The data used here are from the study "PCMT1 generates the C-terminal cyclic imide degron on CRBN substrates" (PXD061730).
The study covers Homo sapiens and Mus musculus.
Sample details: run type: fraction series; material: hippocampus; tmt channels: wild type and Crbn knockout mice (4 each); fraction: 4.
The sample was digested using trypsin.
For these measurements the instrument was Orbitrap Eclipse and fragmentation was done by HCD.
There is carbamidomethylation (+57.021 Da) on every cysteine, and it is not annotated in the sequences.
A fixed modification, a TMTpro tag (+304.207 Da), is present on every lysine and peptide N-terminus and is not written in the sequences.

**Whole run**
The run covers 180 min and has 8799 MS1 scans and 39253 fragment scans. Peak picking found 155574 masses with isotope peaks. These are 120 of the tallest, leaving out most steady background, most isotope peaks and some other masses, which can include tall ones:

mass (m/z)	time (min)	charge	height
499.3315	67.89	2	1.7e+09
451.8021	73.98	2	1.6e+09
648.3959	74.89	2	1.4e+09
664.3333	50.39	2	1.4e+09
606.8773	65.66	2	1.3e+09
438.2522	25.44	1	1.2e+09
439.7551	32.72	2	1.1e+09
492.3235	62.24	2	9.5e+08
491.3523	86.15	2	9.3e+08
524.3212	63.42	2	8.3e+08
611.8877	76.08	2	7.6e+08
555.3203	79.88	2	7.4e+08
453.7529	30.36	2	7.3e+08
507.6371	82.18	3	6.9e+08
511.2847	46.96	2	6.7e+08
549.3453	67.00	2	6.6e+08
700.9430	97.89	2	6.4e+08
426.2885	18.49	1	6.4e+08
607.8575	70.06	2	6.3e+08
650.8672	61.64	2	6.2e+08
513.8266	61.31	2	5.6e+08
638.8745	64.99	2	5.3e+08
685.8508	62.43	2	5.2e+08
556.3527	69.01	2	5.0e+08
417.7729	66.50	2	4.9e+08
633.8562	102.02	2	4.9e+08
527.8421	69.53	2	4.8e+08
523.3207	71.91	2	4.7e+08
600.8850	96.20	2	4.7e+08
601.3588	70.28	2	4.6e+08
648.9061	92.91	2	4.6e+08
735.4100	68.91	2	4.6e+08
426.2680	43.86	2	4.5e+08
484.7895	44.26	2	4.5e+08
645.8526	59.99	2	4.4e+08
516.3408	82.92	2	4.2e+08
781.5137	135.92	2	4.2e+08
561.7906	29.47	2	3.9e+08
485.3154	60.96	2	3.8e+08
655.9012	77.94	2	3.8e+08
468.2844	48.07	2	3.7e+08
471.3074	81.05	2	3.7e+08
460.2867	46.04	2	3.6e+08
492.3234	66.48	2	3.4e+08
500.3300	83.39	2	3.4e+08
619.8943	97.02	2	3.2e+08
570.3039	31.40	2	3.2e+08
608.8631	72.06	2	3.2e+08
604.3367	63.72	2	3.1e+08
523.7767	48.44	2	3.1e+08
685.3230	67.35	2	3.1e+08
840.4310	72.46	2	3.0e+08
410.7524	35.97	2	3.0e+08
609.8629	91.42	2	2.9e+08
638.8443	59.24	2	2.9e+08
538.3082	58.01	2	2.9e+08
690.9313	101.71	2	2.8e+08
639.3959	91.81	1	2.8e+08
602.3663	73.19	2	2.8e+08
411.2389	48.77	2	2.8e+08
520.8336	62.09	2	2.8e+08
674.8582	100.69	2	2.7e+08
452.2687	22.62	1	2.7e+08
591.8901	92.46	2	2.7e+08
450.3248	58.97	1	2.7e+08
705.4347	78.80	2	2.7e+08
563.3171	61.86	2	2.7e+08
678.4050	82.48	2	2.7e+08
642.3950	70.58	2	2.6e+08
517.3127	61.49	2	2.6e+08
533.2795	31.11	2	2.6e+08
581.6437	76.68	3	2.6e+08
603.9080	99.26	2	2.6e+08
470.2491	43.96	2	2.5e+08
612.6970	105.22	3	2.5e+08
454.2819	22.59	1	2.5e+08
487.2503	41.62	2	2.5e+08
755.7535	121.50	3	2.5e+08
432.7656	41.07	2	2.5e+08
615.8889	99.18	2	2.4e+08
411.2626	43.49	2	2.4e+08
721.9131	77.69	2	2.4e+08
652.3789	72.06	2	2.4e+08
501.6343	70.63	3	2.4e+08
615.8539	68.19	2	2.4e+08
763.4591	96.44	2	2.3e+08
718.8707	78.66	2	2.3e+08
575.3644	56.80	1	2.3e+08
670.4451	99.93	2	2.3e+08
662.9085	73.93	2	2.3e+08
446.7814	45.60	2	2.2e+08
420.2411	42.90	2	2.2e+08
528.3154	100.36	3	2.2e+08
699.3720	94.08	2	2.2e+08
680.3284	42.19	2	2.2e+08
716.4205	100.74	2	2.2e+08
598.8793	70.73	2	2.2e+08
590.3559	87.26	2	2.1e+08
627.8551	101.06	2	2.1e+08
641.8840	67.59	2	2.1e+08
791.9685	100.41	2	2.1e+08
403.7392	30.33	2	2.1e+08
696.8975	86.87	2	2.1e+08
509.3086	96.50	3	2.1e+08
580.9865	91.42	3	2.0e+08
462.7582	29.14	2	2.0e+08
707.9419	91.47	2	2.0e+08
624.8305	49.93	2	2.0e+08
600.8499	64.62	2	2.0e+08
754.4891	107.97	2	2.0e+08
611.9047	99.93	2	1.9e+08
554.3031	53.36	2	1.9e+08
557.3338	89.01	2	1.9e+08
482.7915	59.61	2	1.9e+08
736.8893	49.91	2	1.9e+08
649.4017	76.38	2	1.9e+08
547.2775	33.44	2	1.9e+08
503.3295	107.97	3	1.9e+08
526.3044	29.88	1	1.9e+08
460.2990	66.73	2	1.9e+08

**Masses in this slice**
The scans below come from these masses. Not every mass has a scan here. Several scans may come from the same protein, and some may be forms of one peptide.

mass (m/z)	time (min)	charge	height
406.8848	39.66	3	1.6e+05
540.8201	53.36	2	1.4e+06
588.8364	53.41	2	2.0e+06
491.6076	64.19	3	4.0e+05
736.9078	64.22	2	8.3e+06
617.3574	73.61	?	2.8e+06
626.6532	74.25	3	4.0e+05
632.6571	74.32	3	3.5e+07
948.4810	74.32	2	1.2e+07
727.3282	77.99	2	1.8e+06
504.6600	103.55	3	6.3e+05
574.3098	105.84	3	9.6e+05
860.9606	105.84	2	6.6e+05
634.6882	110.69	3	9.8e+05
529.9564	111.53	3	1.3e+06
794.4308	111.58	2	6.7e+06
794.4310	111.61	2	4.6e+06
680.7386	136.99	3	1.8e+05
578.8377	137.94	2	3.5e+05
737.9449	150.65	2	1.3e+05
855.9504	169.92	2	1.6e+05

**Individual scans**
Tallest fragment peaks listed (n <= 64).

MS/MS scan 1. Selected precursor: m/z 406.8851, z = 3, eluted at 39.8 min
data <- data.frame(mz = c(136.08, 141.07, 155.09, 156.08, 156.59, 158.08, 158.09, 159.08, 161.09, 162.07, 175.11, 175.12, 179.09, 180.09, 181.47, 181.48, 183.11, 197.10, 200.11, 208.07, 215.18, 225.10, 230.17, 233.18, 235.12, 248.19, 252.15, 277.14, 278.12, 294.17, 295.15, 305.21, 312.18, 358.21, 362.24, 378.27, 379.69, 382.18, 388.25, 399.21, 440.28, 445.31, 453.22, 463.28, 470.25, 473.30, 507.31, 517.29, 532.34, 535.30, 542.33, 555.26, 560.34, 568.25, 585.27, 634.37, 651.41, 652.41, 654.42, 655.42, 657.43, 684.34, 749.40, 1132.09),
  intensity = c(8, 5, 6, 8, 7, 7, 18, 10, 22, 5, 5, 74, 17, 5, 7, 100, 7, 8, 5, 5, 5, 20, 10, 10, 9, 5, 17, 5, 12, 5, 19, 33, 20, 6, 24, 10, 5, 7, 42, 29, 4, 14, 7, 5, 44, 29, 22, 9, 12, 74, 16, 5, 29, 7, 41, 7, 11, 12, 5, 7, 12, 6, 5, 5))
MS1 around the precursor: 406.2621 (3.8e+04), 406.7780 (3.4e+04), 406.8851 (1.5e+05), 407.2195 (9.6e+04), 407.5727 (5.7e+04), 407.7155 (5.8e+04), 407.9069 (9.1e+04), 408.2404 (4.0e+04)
Candidate peptides:
1) TEVDASHR, 0.99
Protein: Tetratricopeptide repeat protein 21B (Ttc21b, Q0HA38)
Ion assignments: 535.30: b2, 175.12: y1, 470.25: y4, 585.27: y5, 305.21: cleaved tag, 399.21: y3, 507.31: a2, 225.10: internal-SH, 312.18: y2, 295.15: y2-NH3, 158.09: y1-NH3, 378.27: a1, 159.08: internal-AS, 517.29: b2-H2O, 197.10: internal-SH-CO, 634.37: b3, 568.25: y5-NH3, 382.18: y3-NH3, 453.22: y4-NH3, 156.59: y2 2+, 684.34: y6, 141.07: internal-AS-H2O, 294.17: y2-H2O, 200.11: y3 2+, 749.40: b4

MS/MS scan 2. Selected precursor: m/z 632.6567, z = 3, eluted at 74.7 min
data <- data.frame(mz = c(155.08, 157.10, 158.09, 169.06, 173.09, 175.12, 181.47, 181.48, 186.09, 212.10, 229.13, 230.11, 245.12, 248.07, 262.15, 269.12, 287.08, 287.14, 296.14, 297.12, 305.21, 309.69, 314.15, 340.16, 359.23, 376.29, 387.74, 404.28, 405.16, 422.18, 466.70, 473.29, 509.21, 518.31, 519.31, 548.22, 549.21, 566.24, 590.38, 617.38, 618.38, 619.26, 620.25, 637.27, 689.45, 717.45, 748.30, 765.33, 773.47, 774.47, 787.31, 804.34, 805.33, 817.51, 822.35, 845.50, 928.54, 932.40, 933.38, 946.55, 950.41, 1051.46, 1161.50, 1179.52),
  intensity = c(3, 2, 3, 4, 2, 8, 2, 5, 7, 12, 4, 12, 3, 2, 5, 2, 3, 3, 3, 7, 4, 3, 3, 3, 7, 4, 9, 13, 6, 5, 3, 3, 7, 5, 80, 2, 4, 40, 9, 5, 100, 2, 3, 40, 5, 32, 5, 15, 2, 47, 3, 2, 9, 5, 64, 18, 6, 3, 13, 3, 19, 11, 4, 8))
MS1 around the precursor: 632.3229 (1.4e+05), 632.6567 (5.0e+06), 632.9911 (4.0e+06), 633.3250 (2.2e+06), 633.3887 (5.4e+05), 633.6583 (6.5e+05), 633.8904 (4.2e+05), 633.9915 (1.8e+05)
Candidate peptides:
1) VDVVGATQGQAGSCSR, 0.99
Protein: Eukaryotic translation initiation factor 4B (Eif4b, Q8BGD9)
Ion assignments: 618.38: b3, 519.31: b2, 822.35: y8, 774.47: b5, 637.27: y6, 566.24: y5, 717.45: b4, 950.41: y9, 845.50: b6, 765.33: y7, 933.38: y9-NH3, 404.28: b1, 212.10: internal-TQ-H2O, 230.11: internal-TQ, 1051.46: y10, 805.33: y8-NH3, 590.38: a3, 175.12: y1, 1179.52: y12, 186.09: internal-QG, 509.21: y4, 405.16: y3-NH3, 928.54: b7-H2O, 262.15: y2, 422.18: y3, 748.30: y7-NH3, 817.51: a6, 689.45: a4, 549.21: y5-NH3, 376.29: a1, 1161.50: y12-H2O, 305.21: cleaved tag, 932.40: y9-H2O, 155.08: internal-AT-H2O, 245.12: y2-NH3, 466.70: y9-H2O 2+, 158.09: y1-NH3, 314.15: internal-QGQ, 620.25: y6-NH3, 287.14: internal-TQG, 946.55: b7, 548.22: y5-H2O, 173.09: internal-AT, 157.10: internal-VG, 269.12: internal-TQG-H2O, 248.07: internal-SC, 804.34: y8-H2O, 619.26: y6-H2O

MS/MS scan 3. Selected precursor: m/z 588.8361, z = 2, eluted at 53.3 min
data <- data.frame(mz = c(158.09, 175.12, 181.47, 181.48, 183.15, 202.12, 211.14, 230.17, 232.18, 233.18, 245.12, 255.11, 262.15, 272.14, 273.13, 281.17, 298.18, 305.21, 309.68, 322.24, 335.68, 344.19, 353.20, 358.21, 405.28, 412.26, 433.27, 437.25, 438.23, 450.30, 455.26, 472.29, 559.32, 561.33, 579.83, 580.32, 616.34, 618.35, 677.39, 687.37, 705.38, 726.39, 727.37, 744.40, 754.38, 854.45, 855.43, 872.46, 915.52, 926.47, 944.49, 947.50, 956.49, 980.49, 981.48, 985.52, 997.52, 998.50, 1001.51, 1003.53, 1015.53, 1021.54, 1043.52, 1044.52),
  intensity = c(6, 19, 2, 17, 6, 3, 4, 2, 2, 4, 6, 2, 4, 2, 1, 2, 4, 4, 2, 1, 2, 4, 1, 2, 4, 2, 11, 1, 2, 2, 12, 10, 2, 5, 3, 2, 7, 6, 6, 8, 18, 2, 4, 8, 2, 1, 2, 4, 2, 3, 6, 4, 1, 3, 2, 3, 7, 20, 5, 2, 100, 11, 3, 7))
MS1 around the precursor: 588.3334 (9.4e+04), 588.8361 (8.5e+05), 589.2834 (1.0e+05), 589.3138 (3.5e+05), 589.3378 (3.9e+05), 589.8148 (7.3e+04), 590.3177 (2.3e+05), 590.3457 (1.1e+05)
Candidate peptides:
1) QQGSPLSR, 0.99
Protein: ARF GTPase-activating protein GIT2 (Git2, Q9JLQ2)
Ion assignments: 175.12: y1, 705.38: b4, 455.26: y4-NH3, 433.27: b1, 472.29: y4, 744.40: y7, 687.37: b4-H2O, 616.34: y6, 245.12: y2-NH3, 618.35: b3, 677.39: a4, 158.09: y1-NH3, 561.33: b2, 262.15: y2, 305.21: cleaved tag, 298.18: internal-SPL, 405.28: a1, 727.37: y7-NH3, 579.83: precursor-H2O 2+, 580.32: precursor-NH3 2+, 559.32: y5, 358.21: y3-NH3, 915.52: b6, 726.39: y7-H2O

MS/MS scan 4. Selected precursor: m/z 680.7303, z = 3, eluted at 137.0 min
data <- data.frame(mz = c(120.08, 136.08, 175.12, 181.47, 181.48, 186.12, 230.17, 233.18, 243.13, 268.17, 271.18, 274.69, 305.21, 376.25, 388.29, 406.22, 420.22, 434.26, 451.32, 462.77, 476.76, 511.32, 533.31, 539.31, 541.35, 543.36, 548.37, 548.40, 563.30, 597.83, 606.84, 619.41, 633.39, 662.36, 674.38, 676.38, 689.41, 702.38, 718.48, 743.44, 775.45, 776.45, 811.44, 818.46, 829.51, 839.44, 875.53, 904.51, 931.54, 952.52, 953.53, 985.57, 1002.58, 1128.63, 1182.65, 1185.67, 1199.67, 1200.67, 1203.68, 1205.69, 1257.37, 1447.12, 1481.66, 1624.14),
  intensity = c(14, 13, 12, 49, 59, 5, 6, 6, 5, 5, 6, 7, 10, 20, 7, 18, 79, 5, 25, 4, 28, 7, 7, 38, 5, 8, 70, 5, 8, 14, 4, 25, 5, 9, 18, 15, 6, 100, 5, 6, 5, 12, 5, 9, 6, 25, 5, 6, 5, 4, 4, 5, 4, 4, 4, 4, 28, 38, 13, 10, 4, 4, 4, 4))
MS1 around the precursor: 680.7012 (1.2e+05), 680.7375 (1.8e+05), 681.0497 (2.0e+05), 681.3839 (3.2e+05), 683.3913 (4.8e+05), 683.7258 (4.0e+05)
Candidate peptides:
1) AYYHLLEQVAPK, 0.99
Protein: Plastin-2 (Lcp1, Q61233)
Ion assignments: 702.38: b3, 420.22: b4 2+, 548.37: y2, 539.31: b2, 476.76: b5 2+, 451.32: y1, 839.44: b4, 619.41: y3, 376.25: b1, 674.38: a3, 597.83: b7 2+, 136.08: Y immonium, 305.21: cleaved tag, 533.31: b6 2+, 511.32: a2, 274.69: y2 2+, 829.51: y5-NH3, 243.13: internal-LE, 811.44: a4, 718.48: y4, 268.17: internal-VAP, 953.53: b5 M+1, 952.52: b5

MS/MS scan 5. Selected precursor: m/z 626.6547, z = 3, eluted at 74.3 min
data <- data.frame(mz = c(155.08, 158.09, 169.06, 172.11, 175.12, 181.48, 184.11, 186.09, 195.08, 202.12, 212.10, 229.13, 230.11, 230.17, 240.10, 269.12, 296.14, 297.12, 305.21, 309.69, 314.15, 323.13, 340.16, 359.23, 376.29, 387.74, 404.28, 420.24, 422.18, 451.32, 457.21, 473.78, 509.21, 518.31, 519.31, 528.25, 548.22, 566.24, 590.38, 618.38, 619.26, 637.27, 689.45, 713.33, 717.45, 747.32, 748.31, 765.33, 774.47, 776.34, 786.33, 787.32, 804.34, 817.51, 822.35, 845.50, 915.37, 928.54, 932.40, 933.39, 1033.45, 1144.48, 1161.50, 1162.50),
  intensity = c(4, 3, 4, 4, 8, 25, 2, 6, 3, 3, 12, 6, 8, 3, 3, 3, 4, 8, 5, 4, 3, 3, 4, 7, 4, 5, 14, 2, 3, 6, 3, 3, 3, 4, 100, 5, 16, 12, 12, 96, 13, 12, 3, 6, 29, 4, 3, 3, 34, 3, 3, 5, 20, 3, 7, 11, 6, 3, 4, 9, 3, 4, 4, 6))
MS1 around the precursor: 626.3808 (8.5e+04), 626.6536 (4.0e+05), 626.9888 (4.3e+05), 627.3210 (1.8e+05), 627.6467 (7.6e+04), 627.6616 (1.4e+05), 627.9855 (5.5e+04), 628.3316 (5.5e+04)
Candidate peptides: unknown

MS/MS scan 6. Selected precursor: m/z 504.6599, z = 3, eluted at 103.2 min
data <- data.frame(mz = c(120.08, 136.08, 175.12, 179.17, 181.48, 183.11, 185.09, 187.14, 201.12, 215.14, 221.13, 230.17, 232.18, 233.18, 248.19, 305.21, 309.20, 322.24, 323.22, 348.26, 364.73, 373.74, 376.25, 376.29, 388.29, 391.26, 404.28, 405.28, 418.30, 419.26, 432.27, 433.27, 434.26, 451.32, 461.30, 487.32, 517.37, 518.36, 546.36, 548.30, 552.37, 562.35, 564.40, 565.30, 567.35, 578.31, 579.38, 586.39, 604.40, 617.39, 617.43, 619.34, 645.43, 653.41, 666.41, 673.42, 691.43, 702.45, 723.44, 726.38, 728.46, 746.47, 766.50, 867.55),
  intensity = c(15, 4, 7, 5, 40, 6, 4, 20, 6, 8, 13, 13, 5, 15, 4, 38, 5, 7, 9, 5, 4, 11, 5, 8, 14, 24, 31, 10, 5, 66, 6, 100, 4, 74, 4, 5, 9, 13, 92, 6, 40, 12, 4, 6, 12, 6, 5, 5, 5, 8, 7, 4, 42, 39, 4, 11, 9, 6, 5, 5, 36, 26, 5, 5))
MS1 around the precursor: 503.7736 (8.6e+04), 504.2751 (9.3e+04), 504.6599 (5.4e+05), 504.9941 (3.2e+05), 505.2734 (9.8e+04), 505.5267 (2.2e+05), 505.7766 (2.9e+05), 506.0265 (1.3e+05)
Candidate peptides:
1) QLVTITTK, 0.99
Protein: ARF GTPase-activating protein GIT2 (Git2, Q9JLQ2)
Ion assignments: 433.27: b1, 546.36: b2, 451.32: y1, 645.43: b3, 552.37: y2, 653.41: y3, 305.21: cleaved tag, 728.46: b4-H2O, 746.47: b4, 187.14: internal-TI-CO, 518.36: a2, 405.28: a1, 215.14: internal-TI, 617.43: a3, 201.12: internal-VT, 183.11: internal-VT-H2O, 867.55: y5, 766.50: y4

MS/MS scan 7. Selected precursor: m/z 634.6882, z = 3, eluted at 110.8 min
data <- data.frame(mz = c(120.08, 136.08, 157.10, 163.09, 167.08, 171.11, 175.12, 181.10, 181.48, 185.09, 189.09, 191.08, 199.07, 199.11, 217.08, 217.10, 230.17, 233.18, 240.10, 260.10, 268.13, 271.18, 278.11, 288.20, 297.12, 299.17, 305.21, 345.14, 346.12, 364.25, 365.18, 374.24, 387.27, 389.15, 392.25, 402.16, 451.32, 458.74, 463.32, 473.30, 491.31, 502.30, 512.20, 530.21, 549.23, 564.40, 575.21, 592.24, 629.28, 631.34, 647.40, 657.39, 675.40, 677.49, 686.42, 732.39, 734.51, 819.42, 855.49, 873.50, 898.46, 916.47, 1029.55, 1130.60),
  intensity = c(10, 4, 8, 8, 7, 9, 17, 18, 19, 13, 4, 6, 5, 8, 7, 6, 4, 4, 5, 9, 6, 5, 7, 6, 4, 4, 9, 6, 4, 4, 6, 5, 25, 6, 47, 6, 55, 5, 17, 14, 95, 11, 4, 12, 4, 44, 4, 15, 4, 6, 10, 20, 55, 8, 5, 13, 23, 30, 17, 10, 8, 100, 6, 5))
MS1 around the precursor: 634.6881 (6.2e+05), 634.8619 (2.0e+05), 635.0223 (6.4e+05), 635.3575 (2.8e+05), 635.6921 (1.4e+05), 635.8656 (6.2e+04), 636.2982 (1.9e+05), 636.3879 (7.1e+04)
Candidate peptides:
1) SVPSPTLPSTEDVIR, 0.99
Protein: ARF GTPase-activating protein GIT2 (Git2, Q9JLQ2)
Ion assignments: 916.47: y8, 491.31: b2, 675.40: b4, 392.25: b1, 819.42: y7, 387.27: y3, 657.39: b4-H2O, 181.10: internal-PT-H2O, 855.49: b6-H2O, 175.12: y1, 463.32: a2, 473.30: b2-H2O, 732.39: y6, 185.09: internal-PS, 530.21: internal-PSTED, 502.30: y4, 647.40: a4, 873.50: b6, 171.11: internal-PT-CO, 305.21: cleaved tag, 157.10: internal-PS-CO, 199.11: internal-PT, 898.46: y8-H2O, 167.08: internal-PS-H2O, 631.34: y5, 1029.55: y9, 288.20: y2, 458.74: y8 2+, 271.18: y2-NH3, 1130.60: y10, 189.09: internal-ST, 629.28: internal-PSTEDV, 364.25: a1, 346.12: internal-TED

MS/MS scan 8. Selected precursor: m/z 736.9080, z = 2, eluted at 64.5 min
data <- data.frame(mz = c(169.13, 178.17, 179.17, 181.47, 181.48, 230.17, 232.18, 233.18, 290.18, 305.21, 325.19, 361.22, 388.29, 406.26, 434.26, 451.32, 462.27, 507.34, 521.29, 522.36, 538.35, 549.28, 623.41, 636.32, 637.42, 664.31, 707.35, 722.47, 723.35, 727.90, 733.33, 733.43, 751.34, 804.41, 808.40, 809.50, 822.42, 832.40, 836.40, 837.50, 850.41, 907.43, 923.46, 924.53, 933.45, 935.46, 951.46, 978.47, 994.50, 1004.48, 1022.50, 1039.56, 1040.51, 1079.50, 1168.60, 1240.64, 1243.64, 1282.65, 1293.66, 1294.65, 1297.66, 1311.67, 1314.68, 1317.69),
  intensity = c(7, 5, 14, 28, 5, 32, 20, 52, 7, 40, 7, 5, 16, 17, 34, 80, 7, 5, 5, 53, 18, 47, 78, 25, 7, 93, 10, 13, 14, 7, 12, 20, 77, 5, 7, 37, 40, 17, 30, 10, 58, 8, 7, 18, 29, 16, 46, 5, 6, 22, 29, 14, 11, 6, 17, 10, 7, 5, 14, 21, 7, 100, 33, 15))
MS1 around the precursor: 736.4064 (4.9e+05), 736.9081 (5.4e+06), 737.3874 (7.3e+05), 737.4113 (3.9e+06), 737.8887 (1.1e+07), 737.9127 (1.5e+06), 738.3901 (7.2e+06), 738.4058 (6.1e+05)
Candidate peptides:
1) EDDSVTAK, 0.99
Protein: ARF GTPase-activating protein GIT2 (Git2, Q9JLQ2)
Ion assignments: 664.31: b3, 451.32: y1, 623.41: y3, 751.34: b4, 850.41: b5, 522.36: y2, 549.28: b2, 951.46: b6, 822.42: a5, 305.21: cleaved tag, 809.50: y5, 434.26: b1, 1022.50: b7, 933.45: b6-H2O, 636.32: a3, 1004.48: b7-H2O, 924.53: y6, 406.26: a1, 832.40: b5-H2O, 1039.56: y7, 723.35: a4, 722.47: y4, 733.33: b4-H2O, 923.46: a6, 727.90: precursor-H2O 2+, 994.50: a7, 521.29: a2

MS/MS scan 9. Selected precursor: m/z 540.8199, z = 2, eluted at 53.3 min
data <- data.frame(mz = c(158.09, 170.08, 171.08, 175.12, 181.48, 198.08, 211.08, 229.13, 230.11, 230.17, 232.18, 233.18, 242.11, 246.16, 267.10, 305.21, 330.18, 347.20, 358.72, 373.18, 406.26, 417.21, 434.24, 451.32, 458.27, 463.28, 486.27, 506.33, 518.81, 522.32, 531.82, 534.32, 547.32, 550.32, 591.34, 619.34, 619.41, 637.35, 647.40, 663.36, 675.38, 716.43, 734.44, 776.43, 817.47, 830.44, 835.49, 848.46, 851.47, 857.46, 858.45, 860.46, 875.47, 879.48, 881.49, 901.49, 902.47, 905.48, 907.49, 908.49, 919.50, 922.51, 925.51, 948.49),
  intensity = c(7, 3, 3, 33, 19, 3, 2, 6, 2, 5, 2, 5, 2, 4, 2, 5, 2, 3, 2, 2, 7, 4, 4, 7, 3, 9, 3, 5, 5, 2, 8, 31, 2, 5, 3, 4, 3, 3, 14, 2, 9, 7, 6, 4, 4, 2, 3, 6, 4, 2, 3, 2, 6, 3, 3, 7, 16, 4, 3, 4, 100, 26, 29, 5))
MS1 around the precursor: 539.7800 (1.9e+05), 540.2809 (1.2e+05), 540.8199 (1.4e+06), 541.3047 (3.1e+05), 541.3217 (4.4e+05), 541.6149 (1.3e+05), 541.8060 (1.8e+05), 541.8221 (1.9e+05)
Candidate peptides:
1) TGAISTAR, 0.99
Protein: Sulfite oxidase, mitochondrial (Suox, Q8R086)
Ion assignments: 175.12: y1, 534.32: b3, 647.40: b4, 463.28: b2, 675.38: y7, 531.82: precursor-H2O 2+, 406.26: b1, 158.09: y1-NH3, 716.43: b5-H2O, 734.44: b5, 229.13: y2-NH3, 305.21: cleaved tag, 506.33: a3, 246.16: y2, 817.47: b6-H2O, 434.24: y4, 417.21: y4-NH3, 835.49: b6, 619.41: a4, 347.20: y3, 330.18: y3-NH3, 547.32: y5

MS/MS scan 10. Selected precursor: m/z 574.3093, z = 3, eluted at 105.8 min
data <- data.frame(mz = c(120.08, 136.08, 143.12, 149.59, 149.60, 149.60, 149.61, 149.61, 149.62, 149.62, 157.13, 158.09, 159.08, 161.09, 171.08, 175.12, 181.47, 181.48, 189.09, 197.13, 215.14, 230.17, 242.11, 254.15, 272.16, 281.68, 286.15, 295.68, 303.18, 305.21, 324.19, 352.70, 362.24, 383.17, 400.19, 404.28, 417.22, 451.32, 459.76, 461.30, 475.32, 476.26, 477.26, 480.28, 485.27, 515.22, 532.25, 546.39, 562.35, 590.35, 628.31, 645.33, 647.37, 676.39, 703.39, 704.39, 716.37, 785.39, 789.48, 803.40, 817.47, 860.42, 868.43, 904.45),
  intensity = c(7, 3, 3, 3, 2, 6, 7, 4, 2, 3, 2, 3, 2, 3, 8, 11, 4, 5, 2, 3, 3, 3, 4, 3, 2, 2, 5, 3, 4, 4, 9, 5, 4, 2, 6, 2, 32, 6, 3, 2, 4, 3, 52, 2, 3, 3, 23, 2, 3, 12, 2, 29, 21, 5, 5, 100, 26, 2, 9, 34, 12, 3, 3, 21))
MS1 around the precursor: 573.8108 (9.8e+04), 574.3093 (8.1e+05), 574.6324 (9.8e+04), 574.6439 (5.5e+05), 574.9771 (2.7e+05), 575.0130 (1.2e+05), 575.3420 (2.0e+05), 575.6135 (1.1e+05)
Candidate peptides:
1) GDIGGLTSALDNQR, 0.99
Protein: Voltage-dependent R-type calcium channel subunit alpha-1E (Cacna1e, Q61290)
Ion assignments: 704.39: b5, 477.26: b2, 803.40: y7, 417.22: y3, 645.33: y5, 716.37: y6, 532.25: y4, 904.45: y8, 647.37: b4, 817.47: b6, 590.35: b3, 175.12: y1, 789.48: a6, 171.08: internal-TS-H2O, 400.19: y3-NH3, 676.39: a5, 286.15: y2-NH3, 305.21: cleaved tag, 303.18: y2, 362.24: b1, 562.35: a3, 515.22: y4-NH3, 215.14: internal-LT, 254.15: internal-GLT-H2O, 158.09: y1-NH3, 197.13: internal-LT-H2O, 161.09: internal-TS-CO, 628.31: y5-NH3, 272.16: internal-GLT, 785.39: y7-H2O, 159.08: internal-SA, 189.09: internal-TS

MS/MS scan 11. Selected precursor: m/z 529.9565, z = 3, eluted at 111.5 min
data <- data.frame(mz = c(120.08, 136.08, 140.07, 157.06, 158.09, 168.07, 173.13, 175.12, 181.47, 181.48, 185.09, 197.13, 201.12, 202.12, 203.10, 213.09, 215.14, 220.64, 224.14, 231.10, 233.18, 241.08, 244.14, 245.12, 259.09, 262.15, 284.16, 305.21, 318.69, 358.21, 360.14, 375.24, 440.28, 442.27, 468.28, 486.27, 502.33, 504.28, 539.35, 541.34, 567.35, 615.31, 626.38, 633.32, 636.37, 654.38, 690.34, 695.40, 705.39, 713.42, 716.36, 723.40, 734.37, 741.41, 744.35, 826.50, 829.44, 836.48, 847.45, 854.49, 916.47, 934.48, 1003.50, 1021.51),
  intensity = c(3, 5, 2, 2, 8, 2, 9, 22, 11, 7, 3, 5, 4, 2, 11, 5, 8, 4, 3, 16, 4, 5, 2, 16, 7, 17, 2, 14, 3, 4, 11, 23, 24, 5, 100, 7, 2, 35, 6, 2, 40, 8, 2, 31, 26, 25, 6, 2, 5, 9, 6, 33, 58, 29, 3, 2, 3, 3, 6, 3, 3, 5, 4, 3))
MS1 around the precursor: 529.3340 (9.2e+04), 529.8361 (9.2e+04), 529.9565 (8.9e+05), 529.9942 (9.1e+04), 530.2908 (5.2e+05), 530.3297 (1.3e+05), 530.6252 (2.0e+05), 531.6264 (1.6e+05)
Candidate peptides:
1) YVSSLTEEISR, 0.99
Protein: Protein ERGIC-53 (Lman1, Q9D0F3)
Ion assignments: 468.28: b1, 734.37: y6, 567.35: b2, 504.28: y4, 723.40: b4-H2O, 633.32: y5, 741.41: b4, 636.37: b3-H2O, 654.38: b3, 440.28: a1, 375.24: y3, 175.12: y1, 262.15: y2, 231.10: internal-TE, 245.12: y2-NH3, 305.21: cleaved tag, 203.10: internal-TE-CO, 360.14: internal-TEE, 173.13: internal-SL-CO, 713.42: a4, 158.09: y1-NH3, 215.14: internal-LT, 615.31: y5-H2O, 259.09: internal-EE, 486.27: y4-H2O, 539.35: a2, 847.45: y7, 716.36: y6-H2O, 213.09: internal-TE-H2O, 197.13: internal-LT-H2O, 934.48: y8, 136.08: Y immonium, 241.08: internal-EE-H2O, 358.21: y3-NH3, 201.12: internal-SL, 1003.50: y9-H2O, 1021.51: y9, 854.49: b5, 829.44: y7-H2O, 836.48: b5-H2O, 916.47: y8-H2O, 244.14: y2-H2O, 826.50: a5, 626.38: a3

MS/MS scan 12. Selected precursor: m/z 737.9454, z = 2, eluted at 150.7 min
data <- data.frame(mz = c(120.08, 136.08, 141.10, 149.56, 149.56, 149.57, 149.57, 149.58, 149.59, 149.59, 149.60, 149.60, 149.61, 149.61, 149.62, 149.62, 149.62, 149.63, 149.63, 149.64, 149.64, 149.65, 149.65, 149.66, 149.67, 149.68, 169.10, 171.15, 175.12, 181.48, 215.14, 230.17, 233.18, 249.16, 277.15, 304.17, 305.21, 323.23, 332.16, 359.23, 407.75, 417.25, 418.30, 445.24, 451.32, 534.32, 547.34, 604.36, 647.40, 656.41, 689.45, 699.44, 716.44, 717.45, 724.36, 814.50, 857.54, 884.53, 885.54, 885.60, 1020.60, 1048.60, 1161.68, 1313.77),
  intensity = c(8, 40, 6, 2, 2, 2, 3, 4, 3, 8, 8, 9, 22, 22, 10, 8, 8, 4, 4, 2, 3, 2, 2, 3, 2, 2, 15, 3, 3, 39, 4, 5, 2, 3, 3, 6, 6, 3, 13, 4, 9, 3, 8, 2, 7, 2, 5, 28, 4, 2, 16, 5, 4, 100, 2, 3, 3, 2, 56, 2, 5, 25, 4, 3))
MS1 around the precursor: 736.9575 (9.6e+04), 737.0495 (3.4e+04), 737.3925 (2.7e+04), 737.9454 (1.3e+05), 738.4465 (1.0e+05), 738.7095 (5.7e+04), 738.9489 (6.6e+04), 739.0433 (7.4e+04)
Candidate peptides:
1) LEGIPAYIVVP, 0.99
Protein: Serine racemase (Srr, Q9QZX7)
Ion assignments: 717.45: b4, 885.54: b6, 136.08: Y immonium, 604.36: b3, 1048.60: b7, 689.45: a4, 169.10: internal-PA, 332.16: internal-PAY, 418.30: b1, 305.21: cleaved tag, 141.10: internal-PA-CO, 547.34: b2, 1020.60: a7, 699.44: b4-H2O, 1161.68: b8, 215.14: y2, 857.54: a6, 249.16: internal-YI-CO, 814.50: b5, 277.15: internal-YI, 445.24: internal-IPAY

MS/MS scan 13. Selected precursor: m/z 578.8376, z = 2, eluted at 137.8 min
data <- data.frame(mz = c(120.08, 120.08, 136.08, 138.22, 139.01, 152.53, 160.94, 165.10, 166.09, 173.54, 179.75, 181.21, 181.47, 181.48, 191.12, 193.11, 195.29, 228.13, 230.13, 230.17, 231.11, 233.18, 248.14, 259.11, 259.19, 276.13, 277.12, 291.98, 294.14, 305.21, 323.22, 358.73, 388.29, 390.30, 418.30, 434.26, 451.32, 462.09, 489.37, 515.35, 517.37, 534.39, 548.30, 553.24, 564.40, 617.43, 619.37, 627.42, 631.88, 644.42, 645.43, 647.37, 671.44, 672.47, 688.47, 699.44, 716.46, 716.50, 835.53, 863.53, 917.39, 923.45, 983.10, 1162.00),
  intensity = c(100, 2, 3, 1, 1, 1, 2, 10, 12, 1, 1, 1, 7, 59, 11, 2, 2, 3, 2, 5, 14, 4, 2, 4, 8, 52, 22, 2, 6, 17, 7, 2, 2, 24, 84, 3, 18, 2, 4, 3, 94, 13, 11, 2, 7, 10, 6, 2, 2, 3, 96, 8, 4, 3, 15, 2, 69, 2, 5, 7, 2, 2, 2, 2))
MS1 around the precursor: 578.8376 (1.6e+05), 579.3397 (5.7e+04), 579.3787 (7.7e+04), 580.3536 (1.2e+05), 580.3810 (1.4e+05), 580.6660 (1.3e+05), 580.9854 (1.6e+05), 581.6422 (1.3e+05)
Candidate peptides:
1) LVQAFQF, 0.99
Protein: Peroxiredoxin-1 (Prdx1, P35700)
Ion assignments: 120.08: F immonium, 645.43: b3, 517.37: b2, 418.30: b1, 716.46: b4, 276.13: y2-H2O, 390.30: a1, 277.12: y2-NH3, 305.21: cleaved tag, 688.47: a4, 166.09: y1, 617.43: a3, 863.53: b5, 294.14: y2, 835.53: a5, 489.37: a2, 228.13: internal-VQ, 627.42: b3-H2O, 699.44: b4-NH3

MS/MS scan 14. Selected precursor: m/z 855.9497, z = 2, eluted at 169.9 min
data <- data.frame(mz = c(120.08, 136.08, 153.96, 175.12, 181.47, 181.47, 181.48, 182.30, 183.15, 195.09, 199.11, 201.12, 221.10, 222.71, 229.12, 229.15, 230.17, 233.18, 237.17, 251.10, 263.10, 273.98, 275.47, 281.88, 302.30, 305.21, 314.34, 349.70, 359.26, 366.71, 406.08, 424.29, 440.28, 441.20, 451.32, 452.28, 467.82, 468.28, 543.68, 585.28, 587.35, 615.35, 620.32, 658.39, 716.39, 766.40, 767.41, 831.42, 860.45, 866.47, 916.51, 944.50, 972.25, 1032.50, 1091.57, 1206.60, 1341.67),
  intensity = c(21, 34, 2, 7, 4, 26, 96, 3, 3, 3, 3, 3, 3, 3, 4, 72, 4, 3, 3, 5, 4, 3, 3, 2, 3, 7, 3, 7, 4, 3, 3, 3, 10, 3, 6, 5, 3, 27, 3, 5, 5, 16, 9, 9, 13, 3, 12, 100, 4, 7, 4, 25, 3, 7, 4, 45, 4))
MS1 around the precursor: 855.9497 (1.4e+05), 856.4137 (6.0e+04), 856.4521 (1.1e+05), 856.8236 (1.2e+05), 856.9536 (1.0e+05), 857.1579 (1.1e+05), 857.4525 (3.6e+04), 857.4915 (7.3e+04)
Candidate peptides:
1) YFTDLFDYLPL, 0.99
Protein: Serine/threonine-protein phosphatase 2A catalytic subunit alpha isoform (Ppp2ca, P63330) (or a close relative)
Ion assignments: 831.42: b4, 229.15: y2, 1206.60: b7, 136.08: Y immonium, 468.28: b1, 944.50: b5, 120.08: F immonium, 615.35: b2, 716.39: b3, 440.28: a1, 305.21: cleaved tag, 587.35: a2, 229.12: internal-DL, 263.10: internal-FD, 1091.57: b6, 916.51: a5, 201.12: internal-DL-CO

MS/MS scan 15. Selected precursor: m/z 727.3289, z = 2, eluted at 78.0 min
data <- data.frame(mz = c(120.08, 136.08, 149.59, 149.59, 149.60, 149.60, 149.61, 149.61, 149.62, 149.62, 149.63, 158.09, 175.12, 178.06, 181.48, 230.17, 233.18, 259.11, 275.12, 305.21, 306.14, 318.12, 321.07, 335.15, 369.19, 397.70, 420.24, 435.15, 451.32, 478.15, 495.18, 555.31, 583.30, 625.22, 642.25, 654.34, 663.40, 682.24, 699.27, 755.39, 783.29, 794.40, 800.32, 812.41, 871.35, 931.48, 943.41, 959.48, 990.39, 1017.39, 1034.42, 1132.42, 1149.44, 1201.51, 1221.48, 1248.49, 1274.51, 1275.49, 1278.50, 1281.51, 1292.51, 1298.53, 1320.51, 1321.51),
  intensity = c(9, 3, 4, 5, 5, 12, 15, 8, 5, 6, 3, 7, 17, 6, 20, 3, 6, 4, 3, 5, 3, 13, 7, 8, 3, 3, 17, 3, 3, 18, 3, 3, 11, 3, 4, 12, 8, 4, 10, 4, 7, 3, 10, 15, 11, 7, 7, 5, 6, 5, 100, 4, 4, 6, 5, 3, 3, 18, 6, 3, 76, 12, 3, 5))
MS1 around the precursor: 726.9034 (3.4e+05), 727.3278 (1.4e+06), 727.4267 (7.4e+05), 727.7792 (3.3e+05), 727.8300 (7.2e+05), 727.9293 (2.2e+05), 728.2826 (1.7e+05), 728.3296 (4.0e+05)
Candidate peptides:
1) DYATGFCCR, 0.99
Protein: Nidogen-1 (Nid1, P10493)
Ion assignments: 1034.42: y8, 478.15: y3-NH3, 420.24: b1, 175.12: y1, 812.41: b5, 318.12: y2-NH3, 654.34: b3, 583.30: b2, 871.35: y7, 800.32: y6, 699.27: y5, 120.08: F immonium, 335.15: y2, 321.07: internal-CC, 783.29: y6-NH3, 158.09: y1-NH3, 931.48: a6, 305.21: cleaved tag, 959.48: b6, 1017.39: y8-NH3, 682.24: y5-NH3, 755.39: b4, 642.25: y4, 495.18: y3, 625.22: y4-NH3, 555.31: a2, 794.40: b5-H2O, 306.14: internal-TGF, 136.08: Y immonium

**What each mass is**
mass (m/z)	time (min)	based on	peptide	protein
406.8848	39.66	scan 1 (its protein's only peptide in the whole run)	TEVDASHR	Ttc21b (rests on one peptide)
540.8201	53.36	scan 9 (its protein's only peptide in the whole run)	TGAISTAR	Suox (rests on one peptide)
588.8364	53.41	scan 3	QQGSPLSR	Git2
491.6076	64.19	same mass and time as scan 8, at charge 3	EDDSVTAK	Git2
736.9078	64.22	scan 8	EDDSVTAK	Git2
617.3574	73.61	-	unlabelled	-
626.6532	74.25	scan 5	unlabelled	-
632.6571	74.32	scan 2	VDVVGATQGQAGSCSR	Eif4b
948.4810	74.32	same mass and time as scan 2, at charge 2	VDVVGATQGQAGSCSR	Eif4b
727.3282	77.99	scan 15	DYATGFCCR	Nid1
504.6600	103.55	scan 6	QLVTITTK	Git2
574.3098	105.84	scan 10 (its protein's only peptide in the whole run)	GDIGGLTSALDNQR	Cacna1e (rests on one peptide)
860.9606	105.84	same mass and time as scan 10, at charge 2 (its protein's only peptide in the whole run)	GDIGGLTSALDNQR	Cacna1e (rests on one peptide)
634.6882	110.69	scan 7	SVPSPTLPSTEDVIR	Git2
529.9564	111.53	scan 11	YVSSLTEEISR	Lman1
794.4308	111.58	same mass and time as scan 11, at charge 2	YVSSLTEEISR	Lman1
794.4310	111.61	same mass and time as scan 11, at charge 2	YVSSLTEEISR	Lman1
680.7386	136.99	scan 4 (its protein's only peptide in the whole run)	AYYHLLEQVAPK	Lcp1 (rests on one peptide)
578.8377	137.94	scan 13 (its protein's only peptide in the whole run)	LVQAFQF	Prdx1 (rests on one peptide)
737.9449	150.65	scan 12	LEGIPAYIVVP	Srr
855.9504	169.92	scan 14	YFTDLFDYLPL	Ppp2ca (or a close relative)

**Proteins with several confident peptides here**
- Scans 3, 6, 7 and 8: 4 peptides of ARF GTPase-activating protein GIT2 (Git2, Q9JLQ2). These scans cover residues 124-131, 356-363, 580-594 and 697-704 of its 708 residues.